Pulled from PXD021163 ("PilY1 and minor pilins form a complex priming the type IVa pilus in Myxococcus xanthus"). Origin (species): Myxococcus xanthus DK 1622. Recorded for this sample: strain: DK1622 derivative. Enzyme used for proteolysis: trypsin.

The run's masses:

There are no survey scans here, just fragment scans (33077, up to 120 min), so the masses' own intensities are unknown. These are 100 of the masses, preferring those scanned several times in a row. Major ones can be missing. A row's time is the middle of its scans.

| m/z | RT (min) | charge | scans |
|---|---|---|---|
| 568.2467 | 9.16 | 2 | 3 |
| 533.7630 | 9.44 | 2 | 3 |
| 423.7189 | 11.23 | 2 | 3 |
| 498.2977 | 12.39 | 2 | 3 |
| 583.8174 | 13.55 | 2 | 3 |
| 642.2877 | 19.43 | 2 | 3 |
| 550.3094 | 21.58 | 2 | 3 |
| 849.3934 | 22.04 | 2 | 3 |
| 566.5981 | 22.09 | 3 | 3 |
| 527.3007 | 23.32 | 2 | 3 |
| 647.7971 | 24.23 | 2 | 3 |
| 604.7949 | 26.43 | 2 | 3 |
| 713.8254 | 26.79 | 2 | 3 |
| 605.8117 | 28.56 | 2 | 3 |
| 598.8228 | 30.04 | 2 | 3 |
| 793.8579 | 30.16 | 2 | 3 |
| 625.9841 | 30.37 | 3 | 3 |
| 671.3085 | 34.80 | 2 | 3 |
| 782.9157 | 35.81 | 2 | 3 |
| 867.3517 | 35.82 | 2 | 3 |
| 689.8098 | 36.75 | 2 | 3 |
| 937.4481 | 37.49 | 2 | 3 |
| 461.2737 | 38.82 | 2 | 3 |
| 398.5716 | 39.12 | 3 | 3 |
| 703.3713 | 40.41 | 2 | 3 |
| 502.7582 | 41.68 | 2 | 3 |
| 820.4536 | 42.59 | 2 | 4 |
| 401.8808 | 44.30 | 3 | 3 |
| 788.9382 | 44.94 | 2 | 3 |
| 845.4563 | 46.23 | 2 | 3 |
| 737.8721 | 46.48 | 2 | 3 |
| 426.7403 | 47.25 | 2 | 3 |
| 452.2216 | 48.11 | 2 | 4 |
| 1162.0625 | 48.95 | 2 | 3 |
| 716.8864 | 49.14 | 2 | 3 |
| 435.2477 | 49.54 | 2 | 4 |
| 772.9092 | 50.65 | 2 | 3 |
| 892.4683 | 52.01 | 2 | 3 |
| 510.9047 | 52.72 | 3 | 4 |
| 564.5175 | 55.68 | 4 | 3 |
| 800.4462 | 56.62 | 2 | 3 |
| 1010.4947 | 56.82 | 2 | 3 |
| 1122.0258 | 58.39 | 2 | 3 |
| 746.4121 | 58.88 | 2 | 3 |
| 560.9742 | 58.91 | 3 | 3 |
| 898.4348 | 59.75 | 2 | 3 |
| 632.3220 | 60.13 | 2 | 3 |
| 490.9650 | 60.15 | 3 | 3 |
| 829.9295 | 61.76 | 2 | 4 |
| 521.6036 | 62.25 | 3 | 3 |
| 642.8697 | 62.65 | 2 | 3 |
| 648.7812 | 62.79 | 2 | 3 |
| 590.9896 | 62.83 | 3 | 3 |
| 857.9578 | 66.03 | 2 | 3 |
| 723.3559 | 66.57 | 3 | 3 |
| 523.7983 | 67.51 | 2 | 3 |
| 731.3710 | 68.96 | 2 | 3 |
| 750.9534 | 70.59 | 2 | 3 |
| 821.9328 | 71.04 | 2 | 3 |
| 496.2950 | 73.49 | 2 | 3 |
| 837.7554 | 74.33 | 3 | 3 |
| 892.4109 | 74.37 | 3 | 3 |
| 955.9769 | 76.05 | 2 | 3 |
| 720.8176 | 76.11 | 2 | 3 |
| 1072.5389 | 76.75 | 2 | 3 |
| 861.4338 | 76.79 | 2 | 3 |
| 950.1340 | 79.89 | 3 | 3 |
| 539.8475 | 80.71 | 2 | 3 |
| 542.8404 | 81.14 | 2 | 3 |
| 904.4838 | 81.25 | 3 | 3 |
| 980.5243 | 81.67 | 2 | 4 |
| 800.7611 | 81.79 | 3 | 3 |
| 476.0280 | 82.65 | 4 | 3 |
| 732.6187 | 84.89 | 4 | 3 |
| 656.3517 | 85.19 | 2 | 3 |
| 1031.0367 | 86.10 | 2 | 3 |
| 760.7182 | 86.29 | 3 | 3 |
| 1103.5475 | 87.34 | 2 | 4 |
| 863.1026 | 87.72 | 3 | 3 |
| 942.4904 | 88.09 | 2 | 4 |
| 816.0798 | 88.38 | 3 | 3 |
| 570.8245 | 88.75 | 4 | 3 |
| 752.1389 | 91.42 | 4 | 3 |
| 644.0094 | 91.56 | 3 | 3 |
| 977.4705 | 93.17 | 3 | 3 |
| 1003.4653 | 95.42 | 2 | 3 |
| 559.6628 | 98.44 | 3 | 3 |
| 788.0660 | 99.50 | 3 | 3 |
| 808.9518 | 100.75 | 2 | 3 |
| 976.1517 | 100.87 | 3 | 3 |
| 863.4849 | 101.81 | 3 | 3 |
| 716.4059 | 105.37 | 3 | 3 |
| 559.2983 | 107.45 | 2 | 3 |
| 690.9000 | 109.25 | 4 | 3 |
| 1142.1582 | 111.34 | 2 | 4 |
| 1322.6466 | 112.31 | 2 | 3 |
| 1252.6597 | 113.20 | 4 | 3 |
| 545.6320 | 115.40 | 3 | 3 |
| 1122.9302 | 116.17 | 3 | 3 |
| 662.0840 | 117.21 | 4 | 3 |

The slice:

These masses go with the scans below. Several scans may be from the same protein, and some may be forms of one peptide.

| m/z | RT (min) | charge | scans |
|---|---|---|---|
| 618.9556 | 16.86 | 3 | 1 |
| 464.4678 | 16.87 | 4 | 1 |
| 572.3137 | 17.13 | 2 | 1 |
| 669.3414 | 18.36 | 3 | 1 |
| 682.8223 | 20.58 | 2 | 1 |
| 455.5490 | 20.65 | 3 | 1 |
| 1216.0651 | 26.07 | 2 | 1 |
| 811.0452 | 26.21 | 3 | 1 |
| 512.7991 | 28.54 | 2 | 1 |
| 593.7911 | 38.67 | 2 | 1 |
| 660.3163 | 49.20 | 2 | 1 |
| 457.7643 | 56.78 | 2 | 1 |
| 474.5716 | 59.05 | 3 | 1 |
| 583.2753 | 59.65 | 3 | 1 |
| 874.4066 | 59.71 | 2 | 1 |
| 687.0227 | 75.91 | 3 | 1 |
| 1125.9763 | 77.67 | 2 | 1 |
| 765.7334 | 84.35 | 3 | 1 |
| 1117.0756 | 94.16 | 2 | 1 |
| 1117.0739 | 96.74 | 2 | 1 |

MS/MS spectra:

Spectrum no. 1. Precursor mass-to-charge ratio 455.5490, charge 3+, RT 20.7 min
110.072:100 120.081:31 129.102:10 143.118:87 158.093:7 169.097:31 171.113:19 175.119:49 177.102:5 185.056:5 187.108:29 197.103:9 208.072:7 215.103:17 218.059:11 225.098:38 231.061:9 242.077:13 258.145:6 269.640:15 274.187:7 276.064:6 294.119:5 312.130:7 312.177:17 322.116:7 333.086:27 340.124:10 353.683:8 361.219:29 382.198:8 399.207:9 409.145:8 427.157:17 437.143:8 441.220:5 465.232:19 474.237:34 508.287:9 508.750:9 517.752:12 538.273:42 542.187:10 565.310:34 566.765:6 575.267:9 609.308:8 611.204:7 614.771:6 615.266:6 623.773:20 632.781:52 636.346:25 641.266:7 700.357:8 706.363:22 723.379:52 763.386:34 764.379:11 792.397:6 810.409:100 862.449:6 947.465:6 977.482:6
Assignment: GLGC(cam)DVGPAPEHR
Confidence: very high, 99%
Peak identities:
110.072: imm. H
143.118: a2
158.093: y1-NH3
171.113: b2
175.119: y1
269.640: y4++
312.177: y2
333.086: int(GC(cam)D)
353.683: y6++
382.198: y7++
441.220: y3
538.273: y4
609.308: y5
641.266: b7-H2O
706.363: y6
763.386: y7
862.449: y8
977.482: y9
Apparently also in the isolation window: VDDSHSSAGFSVR (3+, m/z 455.21): b2 215.103, y2 274.187, y3 361.219, y4 508.287, y5 565.310, y6 636.346, y7 723.379, y8 810.409, y9 947.465

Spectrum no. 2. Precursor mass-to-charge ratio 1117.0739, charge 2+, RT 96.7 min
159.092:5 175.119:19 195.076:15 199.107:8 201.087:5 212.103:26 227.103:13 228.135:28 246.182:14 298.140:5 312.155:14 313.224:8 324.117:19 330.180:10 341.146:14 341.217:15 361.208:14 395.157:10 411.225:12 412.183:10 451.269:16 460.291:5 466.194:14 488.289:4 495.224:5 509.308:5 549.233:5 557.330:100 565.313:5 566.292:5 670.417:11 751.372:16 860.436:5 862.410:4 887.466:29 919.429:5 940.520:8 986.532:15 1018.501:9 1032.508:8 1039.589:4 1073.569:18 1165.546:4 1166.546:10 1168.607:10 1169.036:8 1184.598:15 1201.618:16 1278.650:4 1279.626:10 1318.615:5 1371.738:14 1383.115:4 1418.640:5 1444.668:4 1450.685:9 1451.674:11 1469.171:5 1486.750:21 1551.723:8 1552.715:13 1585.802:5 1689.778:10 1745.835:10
Assignment: AGVLFC(cam)VDGIQSVGC(cam)IPVDVK
Confidence: very high, 99%
Peak identities:
228.135: b3
246.182: y2
312.155: int(PVD)
313.224: a4
341.217: b4
361.208: y3
411.225: int(PVDV)
460.291: a5
488.289: b5
557.330: y5
670.417: y6
862.410: b8
887.466: y8
919.429: b9
986.532: y9
1032.508: b10
1073.569: y10
1184.598: y11-NH3
1201.618: y11
1371.738: y13
1486.750: y14
1585.802: y15
1745.835: y16

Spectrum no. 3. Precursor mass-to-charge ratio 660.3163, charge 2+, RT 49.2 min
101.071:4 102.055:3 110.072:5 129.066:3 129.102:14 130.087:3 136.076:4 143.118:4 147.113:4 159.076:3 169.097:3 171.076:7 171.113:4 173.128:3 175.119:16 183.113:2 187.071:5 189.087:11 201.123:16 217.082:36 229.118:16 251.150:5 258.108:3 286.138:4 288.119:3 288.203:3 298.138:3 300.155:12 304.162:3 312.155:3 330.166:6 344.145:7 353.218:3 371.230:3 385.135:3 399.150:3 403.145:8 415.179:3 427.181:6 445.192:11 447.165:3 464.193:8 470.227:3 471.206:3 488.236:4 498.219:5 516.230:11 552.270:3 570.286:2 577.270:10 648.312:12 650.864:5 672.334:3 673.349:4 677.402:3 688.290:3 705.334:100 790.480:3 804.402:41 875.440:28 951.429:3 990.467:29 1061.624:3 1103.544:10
Assignment: TDLDAVGALC(cam)ER
Confidence: very high, 99%
Peak identities:
101.071: int(GA-CO)
102.055: imm. E
129.066: int(GA)
143.118: int(AV-CO)
159.076: int(DA-CO)
171.113: int(AV)
175.119: y1
187.071: int(DA)
189.087: a2
201.123: int(DL-CO)
217.082: b2
229.118: int(DL)
286.138: int(DAV)
300.155: int(LDA)
304.162: y2
312.155: b3-H2O
330.166: b3
344.145: int(DLD)
415.179: int(DLDA)
427.181: b4-H2O
445.192: b4
447.165: y3-NH3
464.193: y3
488.236: a5
498.219: b5-H2O
516.230: b5
577.270: y4
648.312: y5
705.334: y6
804.402: y7
875.440: y8
990.467: y9
1103.544: y10

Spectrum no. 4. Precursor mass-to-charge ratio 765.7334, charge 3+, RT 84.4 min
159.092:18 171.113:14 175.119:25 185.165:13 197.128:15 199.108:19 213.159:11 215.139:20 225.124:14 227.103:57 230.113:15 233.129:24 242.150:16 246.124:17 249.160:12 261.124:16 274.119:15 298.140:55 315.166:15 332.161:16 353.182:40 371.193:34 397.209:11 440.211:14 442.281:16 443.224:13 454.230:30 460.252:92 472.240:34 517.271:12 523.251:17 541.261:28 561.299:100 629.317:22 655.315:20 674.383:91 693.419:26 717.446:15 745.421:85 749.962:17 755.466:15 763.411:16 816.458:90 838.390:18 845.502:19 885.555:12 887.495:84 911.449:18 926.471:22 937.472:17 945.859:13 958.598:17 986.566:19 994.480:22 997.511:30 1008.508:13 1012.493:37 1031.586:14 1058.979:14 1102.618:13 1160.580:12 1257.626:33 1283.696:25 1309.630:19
Assignment: EIQTPEGGVTPEAVAAALTPSTR
Confidence: very high, 99%
Peak identities:
171.113: int(AV)
175.119: y1
199.108: int(TP)
215.139: a2
225.124: b2-H2O
227.103: int(PE)
230.113: int(QT)
242.150: int(IQ)
298.140: int(PEA)
315.166: int(GGVT)
353.182: b3-H2O
371.193: b3
397.209: int(PEAV)
440.211: int(PEGGV)
443.224: y4-NH3
454.230: b4-H2O
460.252: y4
472.240: b4
541.261: int(PEGGVT)
561.299: y5
674.383: y6
745.421: y7
816.458: y8
887.495: y9
911.449: b9
986.566: y10
994.480: b10-H2O
1012.493: b10
1283.696: y13
1309.630: b13

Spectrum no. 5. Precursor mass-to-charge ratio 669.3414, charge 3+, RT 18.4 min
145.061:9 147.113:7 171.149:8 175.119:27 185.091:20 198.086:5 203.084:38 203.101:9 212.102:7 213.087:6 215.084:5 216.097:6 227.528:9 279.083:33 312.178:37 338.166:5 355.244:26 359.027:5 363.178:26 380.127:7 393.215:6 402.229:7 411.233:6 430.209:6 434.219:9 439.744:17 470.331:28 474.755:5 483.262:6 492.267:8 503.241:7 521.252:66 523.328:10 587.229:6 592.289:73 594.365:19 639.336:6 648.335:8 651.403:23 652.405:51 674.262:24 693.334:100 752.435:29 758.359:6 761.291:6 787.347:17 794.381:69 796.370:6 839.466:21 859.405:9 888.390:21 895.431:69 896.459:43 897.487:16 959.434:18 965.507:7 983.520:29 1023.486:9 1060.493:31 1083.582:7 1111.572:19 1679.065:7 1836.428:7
Assignment: VVRPAAGTSGSQTTTASAGMR
Confidence: very high, 99%
Peak identities:
145.061: int(SG)
171.149: a2
175.119: y1
185.091: int(TT-H2O)
198.086: int(SQ-H2O)
203.101: int(TT)
216.097: int(SQ)
338.166: y7-H2O++
355.244: b3
363.178: y3
411.233: b9-H2O++
434.219: y4
439.744: b10-H2O++
483.262: b11-H2O++
492.267: b11++
503.241: y5-H2O
521.252: y5
523.328: b5
592.289: y6
594.365: b6
648.335: b14-H2O++
651.403: b7
693.334: y7
752.435: b8
794.381: y8
839.466: b9
895.431: y9
965.507: b11-H2O
983.520: b11
1023.486: y10
1083.582: a12
1111.572: b12
Apparently also in the isolation window: M(ox)MTATLSC(cam)DHR (2+, m/z 669.78): b2 279.083, y2 312.178, b3 380.127, y5 674.262, y6 787.347, y8 959.434

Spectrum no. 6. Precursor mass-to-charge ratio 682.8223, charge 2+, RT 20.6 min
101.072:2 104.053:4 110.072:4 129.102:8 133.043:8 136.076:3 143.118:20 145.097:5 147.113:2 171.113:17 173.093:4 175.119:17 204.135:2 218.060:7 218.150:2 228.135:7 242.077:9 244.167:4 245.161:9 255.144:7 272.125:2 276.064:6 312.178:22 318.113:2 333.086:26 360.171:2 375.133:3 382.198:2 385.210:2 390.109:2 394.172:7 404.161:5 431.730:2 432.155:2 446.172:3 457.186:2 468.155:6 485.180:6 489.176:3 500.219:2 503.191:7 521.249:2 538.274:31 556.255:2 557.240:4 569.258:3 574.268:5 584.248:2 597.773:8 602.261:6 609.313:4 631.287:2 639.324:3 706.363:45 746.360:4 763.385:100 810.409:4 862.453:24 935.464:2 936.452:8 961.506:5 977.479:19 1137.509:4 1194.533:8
Same neutral mass as scan 1, in a different charge state and at about the same time. Recurring here: that scan's y2, y4, y5, y6, y7, y7++, y8 and y9.
Assignment: GLGC(cam)DVGPAPEHR
Confidence: very high, 99%
Peak identities:
110.072: imm. H
133.043: imm. C(cam)
143.118: a2
171.113: b2
175.119: y1
218.060: int(GC(cam))
228.135: b3
272.125: int(DVG)
276.064: int(C(cam)D)
312.178: y2
333.086: int(GC(cam)D)
375.133: int(C(cam)DV)
382.198: y7++
431.730: y8++
432.155: int(GC(cam)DV)
446.172: int(LGC(cam)D)
485.180: b5-H2O
503.191: b5
521.249: y4-NH3
538.274: y4
569.258: y10++
574.268: a6
584.248: b6-H2O
597.773: y11++
602.261: b6
609.313: y5
706.363: y6
746.360: y7-NH3
763.385: y7
862.453: y8
977.479: y9
1137.509: y10
1194.533: y11

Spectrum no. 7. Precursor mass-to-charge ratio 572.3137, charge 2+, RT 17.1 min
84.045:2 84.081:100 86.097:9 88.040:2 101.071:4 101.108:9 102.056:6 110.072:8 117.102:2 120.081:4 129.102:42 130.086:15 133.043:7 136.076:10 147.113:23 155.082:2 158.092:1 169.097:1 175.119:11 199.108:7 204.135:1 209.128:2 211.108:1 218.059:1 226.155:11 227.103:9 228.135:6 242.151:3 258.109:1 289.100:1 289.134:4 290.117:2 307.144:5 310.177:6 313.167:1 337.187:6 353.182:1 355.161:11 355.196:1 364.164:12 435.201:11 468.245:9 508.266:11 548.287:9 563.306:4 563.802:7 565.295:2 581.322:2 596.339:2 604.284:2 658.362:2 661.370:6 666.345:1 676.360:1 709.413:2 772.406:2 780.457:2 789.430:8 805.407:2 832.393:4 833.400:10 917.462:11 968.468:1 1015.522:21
Assignment: KPEQILAGC(cam)K
Confidence: very high, 99%
Peak identities:
84.045: imm. E-H2O
84.081: imm. K-NH3
86.097: imm. L/I
101.071: imm. Q
101.108: a1
102.056: imm. E
129.102: y1-H2O
130.086: y1-NH3
133.043: imm. C(cam)
147.113: y1
209.128: b2-NH3
226.155: b2
242.151: int(LAG)
289.134: y2-H2O
290.117: y2-NH3
307.144: y2
337.187: b3-H2O
355.161: int(PEQ)
355.196: b3
364.164: y3
435.201: y4
468.245: int(PEQI)
508.266: y9++
548.287: y5
563.306: parent-H2O++
563.802: parent-NH3++
596.339: b5
661.370: y6
772.406: y7-NH3
780.457: b7
789.430: y7
1015.522: y9

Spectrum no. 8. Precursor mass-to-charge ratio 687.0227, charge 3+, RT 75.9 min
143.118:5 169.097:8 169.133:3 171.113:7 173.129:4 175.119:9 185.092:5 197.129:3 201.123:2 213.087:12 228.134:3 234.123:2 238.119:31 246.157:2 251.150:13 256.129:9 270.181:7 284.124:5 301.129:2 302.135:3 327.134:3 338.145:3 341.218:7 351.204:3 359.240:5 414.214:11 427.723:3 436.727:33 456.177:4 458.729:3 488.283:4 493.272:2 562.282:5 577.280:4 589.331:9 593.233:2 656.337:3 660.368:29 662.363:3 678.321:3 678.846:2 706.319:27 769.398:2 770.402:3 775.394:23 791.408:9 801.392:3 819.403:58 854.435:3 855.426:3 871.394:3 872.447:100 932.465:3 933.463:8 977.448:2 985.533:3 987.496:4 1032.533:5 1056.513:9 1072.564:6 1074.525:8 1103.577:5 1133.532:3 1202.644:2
Assignment: LHYYEIPASLPDATELAR
Confidence: very high, 99%
Peak identities:
169.097: int(PA)
173.129: int(SL-CO)
175.119: y1
185.092: int(PD-CO)
201.123: int(SL)
213.087: int(PD)
238.119: int(PAS-H2O)
246.157: y2
251.150: b2
256.129: int(PAS)
284.124: int(PDA)
301.129: int(HY)
302.135: int(ATE)
327.134: int(YY)
359.240: y3
414.214: b3
427.723: y8-H2O++
436.727: y8++
456.177: int(YYE)
458.729: b7++
488.283: y4
493.272: y9++
577.280: b4
589.331: y5
593.233: int(HYYE)
660.368: y6
678.321: a5
706.319: b5
775.394: y7
791.408: a6
801.392: b6-H2O
819.403: b6
854.435: y8-H2O
855.426: y8-NH3
872.447: y8
985.533: y9
987.496: b8
1056.513: b9-H2O
1072.564: y10
1074.525: b9

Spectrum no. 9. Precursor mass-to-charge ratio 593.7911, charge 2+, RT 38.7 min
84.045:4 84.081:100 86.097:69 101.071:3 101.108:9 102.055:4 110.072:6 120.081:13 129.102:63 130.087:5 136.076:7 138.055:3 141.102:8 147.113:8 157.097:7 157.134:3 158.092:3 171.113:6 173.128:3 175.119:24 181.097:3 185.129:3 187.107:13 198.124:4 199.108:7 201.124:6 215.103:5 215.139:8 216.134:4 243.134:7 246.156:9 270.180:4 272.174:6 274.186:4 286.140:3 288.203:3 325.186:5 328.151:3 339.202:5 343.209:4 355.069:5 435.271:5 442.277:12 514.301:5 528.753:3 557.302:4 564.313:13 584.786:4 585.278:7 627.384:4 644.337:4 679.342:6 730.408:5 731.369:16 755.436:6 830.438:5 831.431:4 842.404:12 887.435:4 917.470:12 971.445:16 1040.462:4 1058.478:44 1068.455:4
Assignment: KSEYDEFLR
Confidence: very high, 99%
Peak identities:
84.045: imm. E-H2O
84.081: imm. K-NH3
86.097: imm. L/I
101.108: a1
102.055: imm. E
120.081: imm. F
136.076: imm. Y
158.092: y1-NH3
175.119: y1
198.124: b2-H2O
199.108: b2-NH3
216.134: b2
288.203: y2
328.151: b3-NH3
435.271: y3
564.313: y4
584.786: parent-H2O++
585.278: parent-NH3++
679.342: y5
842.404: y6
971.445: y7
1040.462: y8-H2O
1058.478: y8
Apparently also in the isolation window: DVAM(ox)QIAAAGPK (2+, m/z 594.31): y1 147.113, b2 215.103, b3 286.140, y6 514.301, y7 627.384, y8 755.436

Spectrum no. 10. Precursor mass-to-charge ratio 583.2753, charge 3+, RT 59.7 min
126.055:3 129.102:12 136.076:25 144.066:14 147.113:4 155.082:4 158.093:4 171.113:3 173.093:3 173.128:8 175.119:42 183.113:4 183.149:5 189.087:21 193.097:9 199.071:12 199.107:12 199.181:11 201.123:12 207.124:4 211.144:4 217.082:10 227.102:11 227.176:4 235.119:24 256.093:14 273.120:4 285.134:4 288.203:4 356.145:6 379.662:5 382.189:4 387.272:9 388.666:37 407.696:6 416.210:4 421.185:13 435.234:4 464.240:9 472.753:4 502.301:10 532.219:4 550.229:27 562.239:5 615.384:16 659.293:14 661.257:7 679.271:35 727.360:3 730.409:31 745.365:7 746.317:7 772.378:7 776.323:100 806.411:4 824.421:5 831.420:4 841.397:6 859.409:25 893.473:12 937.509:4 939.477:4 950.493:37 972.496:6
Assignment: LSPHFYNLPEEMDR
Confidence: very high, 99%
Peak identities:
136.076: imm. Y
158.093: y1-NH3
173.128: a2
175.119: y1
183.113: b2-H2O
183.149: int(LP-CO)
199.107: int(PE-CO)
201.123: b2
207.124: int(PH-CO)
211.144: int(LP)
227.102: int(PE)
235.119: int(PH)
273.120: y2-NH3
285.134: int(HF)
356.145: int(PEE)
379.662: y6-H2O++
382.189: int(PHF)
388.666: y6++
421.185: y3
435.234: b4
532.219: y4-H2O
550.229: y4
562.239: int(HFYN)
659.293: int(PHFYN)
661.257: y5-H2O
679.271: y5
727.360: b6-H2O
745.365: b6
772.378: int(PHFYNL)
776.323: y6
841.397: b7-H2O
859.409: b7
972.496: b8

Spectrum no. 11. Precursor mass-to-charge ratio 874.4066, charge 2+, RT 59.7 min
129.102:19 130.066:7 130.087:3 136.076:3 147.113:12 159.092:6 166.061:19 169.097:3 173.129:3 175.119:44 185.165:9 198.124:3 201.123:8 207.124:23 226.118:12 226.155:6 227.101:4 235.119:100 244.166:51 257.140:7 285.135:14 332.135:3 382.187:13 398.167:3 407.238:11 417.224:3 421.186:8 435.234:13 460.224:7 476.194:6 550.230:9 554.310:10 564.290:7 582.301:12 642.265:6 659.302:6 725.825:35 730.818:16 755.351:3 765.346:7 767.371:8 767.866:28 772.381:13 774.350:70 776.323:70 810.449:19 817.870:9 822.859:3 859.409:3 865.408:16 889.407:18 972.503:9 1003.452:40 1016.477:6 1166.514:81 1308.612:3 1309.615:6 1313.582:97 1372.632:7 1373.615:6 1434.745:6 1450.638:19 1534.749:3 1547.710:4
The same neutral mass as scan 10, at another charge and at about the same time. The peaks in common include that scan's b2, b4, b7, y1, y3, y4 and y6.
Assignment: LSPHFYNLPEEMDR
Confidence: very high, 99%
Peak identities:
136.076: imm. Y
173.129: a2
175.119: y1
201.123: b2
207.124: int(PH-CO)
227.101: int(PE)
235.119: int(PH)
257.140: int(HF-CO)
285.135: int(HF)
382.187: int(PHF)
407.238: a4
417.224: b4-H2O
421.186: y3
435.234: b4
550.230: y4
554.310: a5
564.290: b5-H2O
582.301: b5
725.825: y11++
765.346: y12-H2O++
772.381: int(PHFYNL)
774.350: y12++
776.323: y6
817.870: y13++
859.409: b7
865.408: parent-H2O++
889.407: y7
1003.452: y8
1166.514: y9
1309.615: b11-H2O
1313.582: y10
1450.638: y11

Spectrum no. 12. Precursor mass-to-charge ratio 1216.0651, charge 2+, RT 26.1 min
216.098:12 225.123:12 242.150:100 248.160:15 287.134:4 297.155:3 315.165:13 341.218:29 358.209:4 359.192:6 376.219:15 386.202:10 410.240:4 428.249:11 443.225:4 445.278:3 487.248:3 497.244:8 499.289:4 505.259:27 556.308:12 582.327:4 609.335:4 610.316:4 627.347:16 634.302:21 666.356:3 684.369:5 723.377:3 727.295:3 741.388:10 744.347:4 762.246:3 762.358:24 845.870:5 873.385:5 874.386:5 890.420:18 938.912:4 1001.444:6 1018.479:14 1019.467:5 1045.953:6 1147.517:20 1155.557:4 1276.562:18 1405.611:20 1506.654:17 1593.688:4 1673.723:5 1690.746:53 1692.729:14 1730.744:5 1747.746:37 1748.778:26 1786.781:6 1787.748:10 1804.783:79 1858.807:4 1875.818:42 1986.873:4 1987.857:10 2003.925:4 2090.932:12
Assignment: LQVSQAGGPSTEEEQQQEEQTK
Confidence: very high, 99%
Peak identities:
216.098: int(SQ)
225.123: b2-NH3
242.150: b2
248.160: y2
287.134: int(SQA)
297.155: int(QVS-H2O)
315.165: int(QVS)
341.218: b3
358.209: y3-H2O
359.192: y3-NH3
376.219: y3
386.202: int(VSQA)
410.240: b4-H2O
428.249: b4
443.225: int(QVSQ)
487.248: y4-H2O
505.259: y4
556.308: b5
609.335: b6-H2O
610.316: b6-NH3
627.347: b6
634.302: y5
666.356: b7-H2O
684.369: b7
723.377: b8-H2O
741.388: b8
744.347: y6-H2O
762.358: y6
845.870: y14++
873.385: y7-NH3
874.386: y15++
890.420: y7
1001.444: y8-NH3
1018.479: y8
1045.953: y19++
1147.517: y9
1155.557: b12
1276.562: y10
1405.611: y11
1506.654: y12
1593.688: y13
1673.723: y14-NH3
1690.746: y14
1730.744: y15-NH3
1747.746: y15
1786.781: y16-H2O
1787.748: y16-NH3
1804.783: y16
1858.807: y17-NH3
1875.818: y17
1986.873: y18-NH3
2090.932: y19

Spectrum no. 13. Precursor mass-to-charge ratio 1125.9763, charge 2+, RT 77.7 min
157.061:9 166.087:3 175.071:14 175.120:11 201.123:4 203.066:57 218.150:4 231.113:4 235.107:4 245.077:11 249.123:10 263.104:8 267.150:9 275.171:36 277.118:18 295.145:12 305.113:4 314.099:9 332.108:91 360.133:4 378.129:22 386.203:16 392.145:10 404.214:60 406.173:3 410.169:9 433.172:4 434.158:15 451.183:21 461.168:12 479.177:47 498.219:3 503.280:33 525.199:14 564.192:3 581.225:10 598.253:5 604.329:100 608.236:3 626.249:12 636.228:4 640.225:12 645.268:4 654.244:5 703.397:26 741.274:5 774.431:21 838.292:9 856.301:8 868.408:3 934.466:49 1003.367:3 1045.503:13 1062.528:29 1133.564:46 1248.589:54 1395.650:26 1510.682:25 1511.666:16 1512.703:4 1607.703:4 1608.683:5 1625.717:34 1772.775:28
Assignment: SDEFFDDFDAQC(cam)AVTVEGAK
Confidence: very high, 99%
Peak identities:
175.071: a2
201.123: y2-NH3
203.066: b2
218.150: y2
235.107: int(FD-CO)
245.077: int(DE)
249.123: int(EF-CO)
263.104: int(FD)
267.150: int(FF-CO)
275.171: y3
277.118: int(EF)
295.145: int(FF)
314.099: b3-H2O
332.108: b3
360.133: int(AQC(cam))
378.129: int(FDD)
386.203: y4-H2O
392.145: int(DEF)
404.214: y4
410.169: int(FFD)
451.183: a4
461.168: b4-H2O
479.177: b4
503.280: y5
525.199: int(FFDD)
598.253: a5
604.329: y6
608.236: b5-H2O
626.249: b5
703.397: y7
741.274: b6
774.431: y8
838.292: b7-H2O
856.301: b7
934.466: y9
1003.367: b8
1045.503: y10-NH3
1062.528: y10
1133.564: y11
1248.589: y12
1395.650: y13
1510.682: y14
1607.703: y15-H2O
1608.683: y15-NH3
1625.717: y15
1772.775: y16

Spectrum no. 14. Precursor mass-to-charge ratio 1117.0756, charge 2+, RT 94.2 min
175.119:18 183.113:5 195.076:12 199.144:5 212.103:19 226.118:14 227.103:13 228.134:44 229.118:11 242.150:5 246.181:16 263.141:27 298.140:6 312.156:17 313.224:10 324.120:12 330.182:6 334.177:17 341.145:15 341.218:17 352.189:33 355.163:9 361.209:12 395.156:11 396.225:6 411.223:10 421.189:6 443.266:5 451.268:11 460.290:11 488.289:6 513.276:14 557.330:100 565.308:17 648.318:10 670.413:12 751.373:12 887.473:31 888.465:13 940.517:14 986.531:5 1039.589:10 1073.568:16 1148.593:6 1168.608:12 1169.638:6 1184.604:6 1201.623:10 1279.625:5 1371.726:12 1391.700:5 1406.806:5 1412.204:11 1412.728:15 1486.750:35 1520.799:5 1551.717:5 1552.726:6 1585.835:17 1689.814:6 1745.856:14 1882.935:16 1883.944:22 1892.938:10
The same precursor as scan 2, but 3 min earlier. The peaks in common include scan 2's y8, y9, y10, y11, y13, y14, y15 and y16.
Assignment: AGVLFC(cam)VDGIQSVGC(cam)IPVDVK
Confidence: very high, 99%
Peak identities:
228.134: b3
242.150: int(IQ)
246.181: y2
312.156: int(PVD)
313.224: a4
341.218: b4
361.209: y3
411.223: int(PVDV)
421.189: int(LFC(cam))
460.290: a5
488.289: b5
557.330: y5
648.318: b6
670.413: y6
887.473: y8
986.531: y9
1073.568: y10
1184.604: y11-NH3
1201.623: y11
1371.726: y13
1486.750: y14
1585.835: y15
1745.856: y16
1892.938: y17

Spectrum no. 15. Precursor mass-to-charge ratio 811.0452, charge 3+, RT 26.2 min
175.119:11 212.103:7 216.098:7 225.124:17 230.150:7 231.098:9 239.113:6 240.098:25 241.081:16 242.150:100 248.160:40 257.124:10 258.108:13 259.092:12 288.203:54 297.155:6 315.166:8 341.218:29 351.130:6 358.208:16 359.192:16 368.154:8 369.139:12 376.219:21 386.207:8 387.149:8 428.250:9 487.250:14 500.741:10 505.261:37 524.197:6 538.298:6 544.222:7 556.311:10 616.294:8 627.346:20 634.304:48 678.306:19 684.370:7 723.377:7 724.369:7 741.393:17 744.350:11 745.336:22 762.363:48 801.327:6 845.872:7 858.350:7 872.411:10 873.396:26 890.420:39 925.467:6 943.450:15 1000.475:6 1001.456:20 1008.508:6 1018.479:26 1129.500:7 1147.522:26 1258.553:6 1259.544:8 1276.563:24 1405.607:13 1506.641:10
The same neutral mass as scan 12, in a different charge state and at about the same time. Shared peaks include that scan's y6, y7, y8, y9, y10, y11, y12 and y14++.
Assignment: LQVSQAGGPSTEEEQQQEEQTK
Confidence: very high, 99%
Peak identities:
212.103: int(GGP)
216.098: int(SQ)
225.124: b2-NH3
230.150: y2-H2O
231.098: int(TE)
240.098: int(EQ-H2O)
241.081: int(EE-H2O)
242.150: b2
248.160: y2
257.124: int(QQ)
258.108: int(EQ)
259.092: int(EE)
297.155: int(QVS-H2O)
315.166: int(QVS)
341.218: b3
358.208: y3-H2O
359.192: y3-NH3
369.139: int(EEQ-H2O)
376.219: y3
387.149: int(EEQ)
428.250: b4
487.250: y4-H2O
500.741: y8-H2O++
505.261: y4
538.298: b5-H2O
544.222: int(PSTEE)
556.311: b5
616.294: y5-H2O
627.346: b6
634.304: y5
684.370: b7
723.377: b8-H2O
724.369: b8-NH3
741.393: b8
744.350: y6-H2O
745.336: y6-NH3
762.363: y6
845.872: y14++
872.411: y7-H2O
873.396: y7-NH3
890.420: y7
925.467: b10
1000.475: y8-H2O
1001.456: y8-NH3
1008.508: b11-H2O
1018.479: y8
1147.522: y9
1258.553: y10-H2O
1259.544: y10-NH3
1276.563: y10
1405.607: y11
1506.641: y12

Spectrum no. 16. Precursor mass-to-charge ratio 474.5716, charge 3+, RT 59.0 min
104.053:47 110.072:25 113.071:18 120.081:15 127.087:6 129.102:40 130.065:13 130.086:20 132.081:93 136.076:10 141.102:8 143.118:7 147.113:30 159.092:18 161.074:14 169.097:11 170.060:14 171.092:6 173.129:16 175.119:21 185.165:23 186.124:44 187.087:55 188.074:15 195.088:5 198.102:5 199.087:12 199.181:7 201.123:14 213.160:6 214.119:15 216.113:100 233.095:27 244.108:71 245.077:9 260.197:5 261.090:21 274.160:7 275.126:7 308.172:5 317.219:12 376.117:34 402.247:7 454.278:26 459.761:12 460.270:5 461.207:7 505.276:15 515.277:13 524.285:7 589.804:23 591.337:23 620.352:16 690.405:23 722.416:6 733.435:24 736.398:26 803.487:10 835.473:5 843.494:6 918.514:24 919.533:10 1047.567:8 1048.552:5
Assignment: GWMEDIVHHGIK
Confidence: very high, 99%
Peak identities:
104.053: imm. M
110.072: imm. H
129.102: y1-H2O
130.086: y1-NH3
147.113: y1
159.092: imm. W
185.165: int(IV-CO)
195.088: int(HG)
213.160: int(IV)
216.113: a2
233.095: int(ME-CO)
244.108: b2
245.077: int(ED)
260.197: y2
261.090: int(ME)
275.126: int(HH)
308.172: int(HGI)
317.219: y3
376.117: int(MED)
402.247: y7++
454.278: y4
459.761: y8++
515.277: y9-H2O++
524.285: y9++
589.804: y10++
591.337: y5
690.405: y6
803.487: y7
918.514: y8
1047.567: y9

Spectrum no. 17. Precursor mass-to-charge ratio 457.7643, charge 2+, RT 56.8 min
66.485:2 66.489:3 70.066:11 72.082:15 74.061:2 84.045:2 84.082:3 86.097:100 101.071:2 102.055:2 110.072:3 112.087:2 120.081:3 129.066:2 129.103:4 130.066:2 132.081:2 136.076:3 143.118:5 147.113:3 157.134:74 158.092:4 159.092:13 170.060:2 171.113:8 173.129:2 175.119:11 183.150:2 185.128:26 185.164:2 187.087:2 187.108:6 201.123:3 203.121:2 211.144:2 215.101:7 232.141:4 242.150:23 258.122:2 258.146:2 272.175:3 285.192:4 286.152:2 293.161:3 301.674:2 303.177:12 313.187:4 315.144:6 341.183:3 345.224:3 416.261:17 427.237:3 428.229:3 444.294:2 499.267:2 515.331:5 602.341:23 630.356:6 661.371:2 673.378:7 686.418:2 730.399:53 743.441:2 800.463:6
Assignment: ALGAWLAGR
Confidence: very high, 99%
Peak identities:
86.097: imm. L/I
101.071: int(GA-CO)
112.087: imm. R-NH3
129.066: int(GA)
143.118: int(LG-CO)
157.134: a2
158.092: y1-NH3
159.092: imm. W
171.113: int(LG)
175.119: y1
185.128: b2
232.141: y2
242.150: b3
258.122: int(AW)
285.192: a4
286.152: y3-NH3
293.161: y5-NH3++
301.674: y5++
303.177: y3
313.187: b4
315.144: int(GAW)
416.261: y4
428.229: int(LGAW)
499.267: b5
602.341: y5
673.378: y6
730.399: y7

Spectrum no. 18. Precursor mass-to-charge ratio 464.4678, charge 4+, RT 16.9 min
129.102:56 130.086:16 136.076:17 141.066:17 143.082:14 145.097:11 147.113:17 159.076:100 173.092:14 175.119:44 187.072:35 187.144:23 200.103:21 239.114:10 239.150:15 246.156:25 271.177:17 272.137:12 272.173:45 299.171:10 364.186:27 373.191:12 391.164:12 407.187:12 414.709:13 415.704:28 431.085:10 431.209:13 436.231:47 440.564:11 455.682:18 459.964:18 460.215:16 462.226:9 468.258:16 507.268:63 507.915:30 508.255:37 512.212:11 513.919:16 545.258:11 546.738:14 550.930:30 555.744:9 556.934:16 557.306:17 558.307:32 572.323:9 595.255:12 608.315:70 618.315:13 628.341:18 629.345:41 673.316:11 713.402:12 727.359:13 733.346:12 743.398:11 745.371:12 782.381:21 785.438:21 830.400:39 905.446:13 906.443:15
Assignment: DAEHRGDEVTHTAFNR
Confidence: very high, 99%
Peak identities:
145.097: int(TA-CO)
159.076: a2
173.092: int(TA)
175.119: y1
187.072: b2
239.114: int(TH)
272.137: y2-NH3
364.186: y6-H2O++
373.191: y6++
391.164: b7++
414.709: y7-H2O++
436.231: y3
455.682: b8++
459.964: parent-H2O++++
460.215: parent-NH3++++
507.268: y4
513.919: y13+++
546.738: b10-H2O++
555.744: b10++
556.934: y14+++
608.315: y5
727.359: y6-H2O
745.371: y6

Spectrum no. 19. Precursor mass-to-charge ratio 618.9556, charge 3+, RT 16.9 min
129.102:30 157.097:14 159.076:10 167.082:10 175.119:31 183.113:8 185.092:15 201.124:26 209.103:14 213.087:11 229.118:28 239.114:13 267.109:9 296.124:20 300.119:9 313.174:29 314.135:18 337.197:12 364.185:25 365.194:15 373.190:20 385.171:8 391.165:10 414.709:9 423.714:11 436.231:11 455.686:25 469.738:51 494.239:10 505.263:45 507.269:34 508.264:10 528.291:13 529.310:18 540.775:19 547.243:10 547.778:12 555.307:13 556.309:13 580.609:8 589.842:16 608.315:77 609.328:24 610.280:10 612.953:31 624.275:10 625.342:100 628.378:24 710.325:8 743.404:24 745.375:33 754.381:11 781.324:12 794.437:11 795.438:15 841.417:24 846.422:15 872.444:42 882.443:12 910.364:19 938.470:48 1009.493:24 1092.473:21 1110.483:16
The same neutral mass as scan 18, at another charge and at about the same time. The peaks in common include scan 18's b7++, b8++, y1, y3, y4, y5, y6 and y6++.
Assignment: DAEHRGDEVTHTAFNR
Confidence: very high, 99%
Peak identities:
159.076: a2
175.119: y1
364.185: y6-H2O++
373.190: y6++
391.165: b7++
414.709: y7-H2O++
423.714: y7++
436.231: y3
455.686: b8++
507.269: y4
580.609: y15+++
608.315: y5
612.953: parent-H2O+++
624.275: b11++
745.375: y6
781.324: b7
846.422: y7
910.364: b8
1092.473: b10-H2O
1110.483: b10
Apparently also in the isolation window: GVAHEDVGPVTR (2+, m/z 618.82): b2 157.097, b4 365.194, b5 494.239, y5 529.310, y6 628.378, y7 743.404, y8 872.444

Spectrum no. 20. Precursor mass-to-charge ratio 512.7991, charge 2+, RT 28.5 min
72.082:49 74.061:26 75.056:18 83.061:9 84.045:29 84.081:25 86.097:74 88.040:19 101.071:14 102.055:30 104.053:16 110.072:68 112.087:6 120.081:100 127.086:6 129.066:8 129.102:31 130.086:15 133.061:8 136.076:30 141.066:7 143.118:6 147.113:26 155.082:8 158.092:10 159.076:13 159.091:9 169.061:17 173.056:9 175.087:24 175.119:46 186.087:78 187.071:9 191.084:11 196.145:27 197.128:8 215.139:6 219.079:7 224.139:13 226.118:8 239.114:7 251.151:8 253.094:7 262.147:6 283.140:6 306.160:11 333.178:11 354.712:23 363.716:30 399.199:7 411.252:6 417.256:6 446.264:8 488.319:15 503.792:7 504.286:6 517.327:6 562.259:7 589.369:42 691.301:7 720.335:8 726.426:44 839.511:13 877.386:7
Assignment: GQIHTLLSR
Confidence: very high, 99%
Peak identities:
74.061: imm. T
84.045: imm. Q-NH3
86.097: imm. L/I
101.071: imm. Q
110.072: imm. H
112.087: imm. R-NH3
158.092: a2
169.061: b2-NH3
175.119: y1
186.087: b2
354.712: y6-H2O++
363.716: y6++
411.252: y7-H2O++
488.319: y4
503.792: parent-H2O++
504.286: parent-NH3++
589.369: y5
726.426: y6
839.511: y7

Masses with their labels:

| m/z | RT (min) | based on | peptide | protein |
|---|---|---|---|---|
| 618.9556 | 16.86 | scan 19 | DAEHRGDEVTHTAFNR | Phosphate transport regulator (Q1DA21) |
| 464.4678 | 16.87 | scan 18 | DAEHRGDEVTHTAFNR | Phosphate transport regulator (Q1DA21) |
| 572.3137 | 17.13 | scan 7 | KPEQILAGC(cam)K | Phosphate transport regulator (Q1DA21) |
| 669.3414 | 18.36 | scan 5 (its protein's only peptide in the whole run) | VVRPAAGTSGSQTTTASAGMR | histidine kinase (Q1DD47) (rests on one peptide) |
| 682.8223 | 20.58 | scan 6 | GLGC(cam)DVGPAPEHR | Aminotransferase, class V (Q1DC01) |
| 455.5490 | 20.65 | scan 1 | GLGC(cam)DVGPAPEHR | Aminotransferase, class V (Q1DC01) |
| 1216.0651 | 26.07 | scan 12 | LQVSQAGGPSTEEEQQQEEQTK | Biopolymer transport protein, ExbD/TolR family (Q1CX95) |
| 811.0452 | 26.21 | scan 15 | LQVSQAGGPSTEEEQQQEEQTK | Biopolymer transport protein, ExbD/TolR family (Q1CX95) |
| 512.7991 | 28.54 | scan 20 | GQIHTLLSR | Phosphate transport regulator (Q1DA21) |
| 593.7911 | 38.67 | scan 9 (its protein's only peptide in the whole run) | KSEYDEFLR | Uncharacterized protein (Q1D255) (rests on one peptide) |
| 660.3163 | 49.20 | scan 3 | TDLDAVGALC(cam)ER | Aminotransferase, class V (Q1DC01) |
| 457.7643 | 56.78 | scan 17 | ALGAWLAGR | Aminotransferase, class V (Q1DC01) |
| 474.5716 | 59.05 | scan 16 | GWMEDIVHHGIK | Aminotransferase, class V (Q1DC01) |
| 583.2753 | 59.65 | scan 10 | LSPHFYNLPEEMDR | Aminotransferase, class V (Q1DC01) |
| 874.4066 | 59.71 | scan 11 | LSPHFYNLPEEMDR | Aminotransferase, class V (Q1DC01) |
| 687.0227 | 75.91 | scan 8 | LHYYEIPASLPDATELAR | Phosphate transport regulator (Q1DA21) |
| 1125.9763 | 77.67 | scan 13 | SDEFFDDFDAQC(cam)AVTVEGAK | Phosphate transport regulator (Q1DA21) |
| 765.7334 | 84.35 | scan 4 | EIQTPEGGVTPEAVAAALTPSTR | Aminotransferase, class V (Q1DC01) |
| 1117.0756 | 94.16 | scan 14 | AGVLFC(cam)VDGIQSVGC(cam)IPVDVK | Aminotransferase, class V (Q1DC01) |
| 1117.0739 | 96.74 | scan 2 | AGVLFC(cam)VDGIQSVGC(cam)IPVDVK | Aminotransferase, class V (Q1DC01) |

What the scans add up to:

- Scans 1, 2, 3, 4, 6, 10, 11, 14, 16 and 17: 7 peptides of Aminotransferase, class V (MXAN_1570, Q1DC01). These scans cover residues 39-50, 129-151, 166-198, 307-319, 334-342 and 355-368 of its 378 residues.
- Scans 7, 8, 13, 18, 19 and 20: 5 peptides of Phosphate transport regulator (MXAN_2281, Q1DA21). These scans cover residues 9-28, 49-64, 76-84, 99-116 and 137-146 of its 208 residues.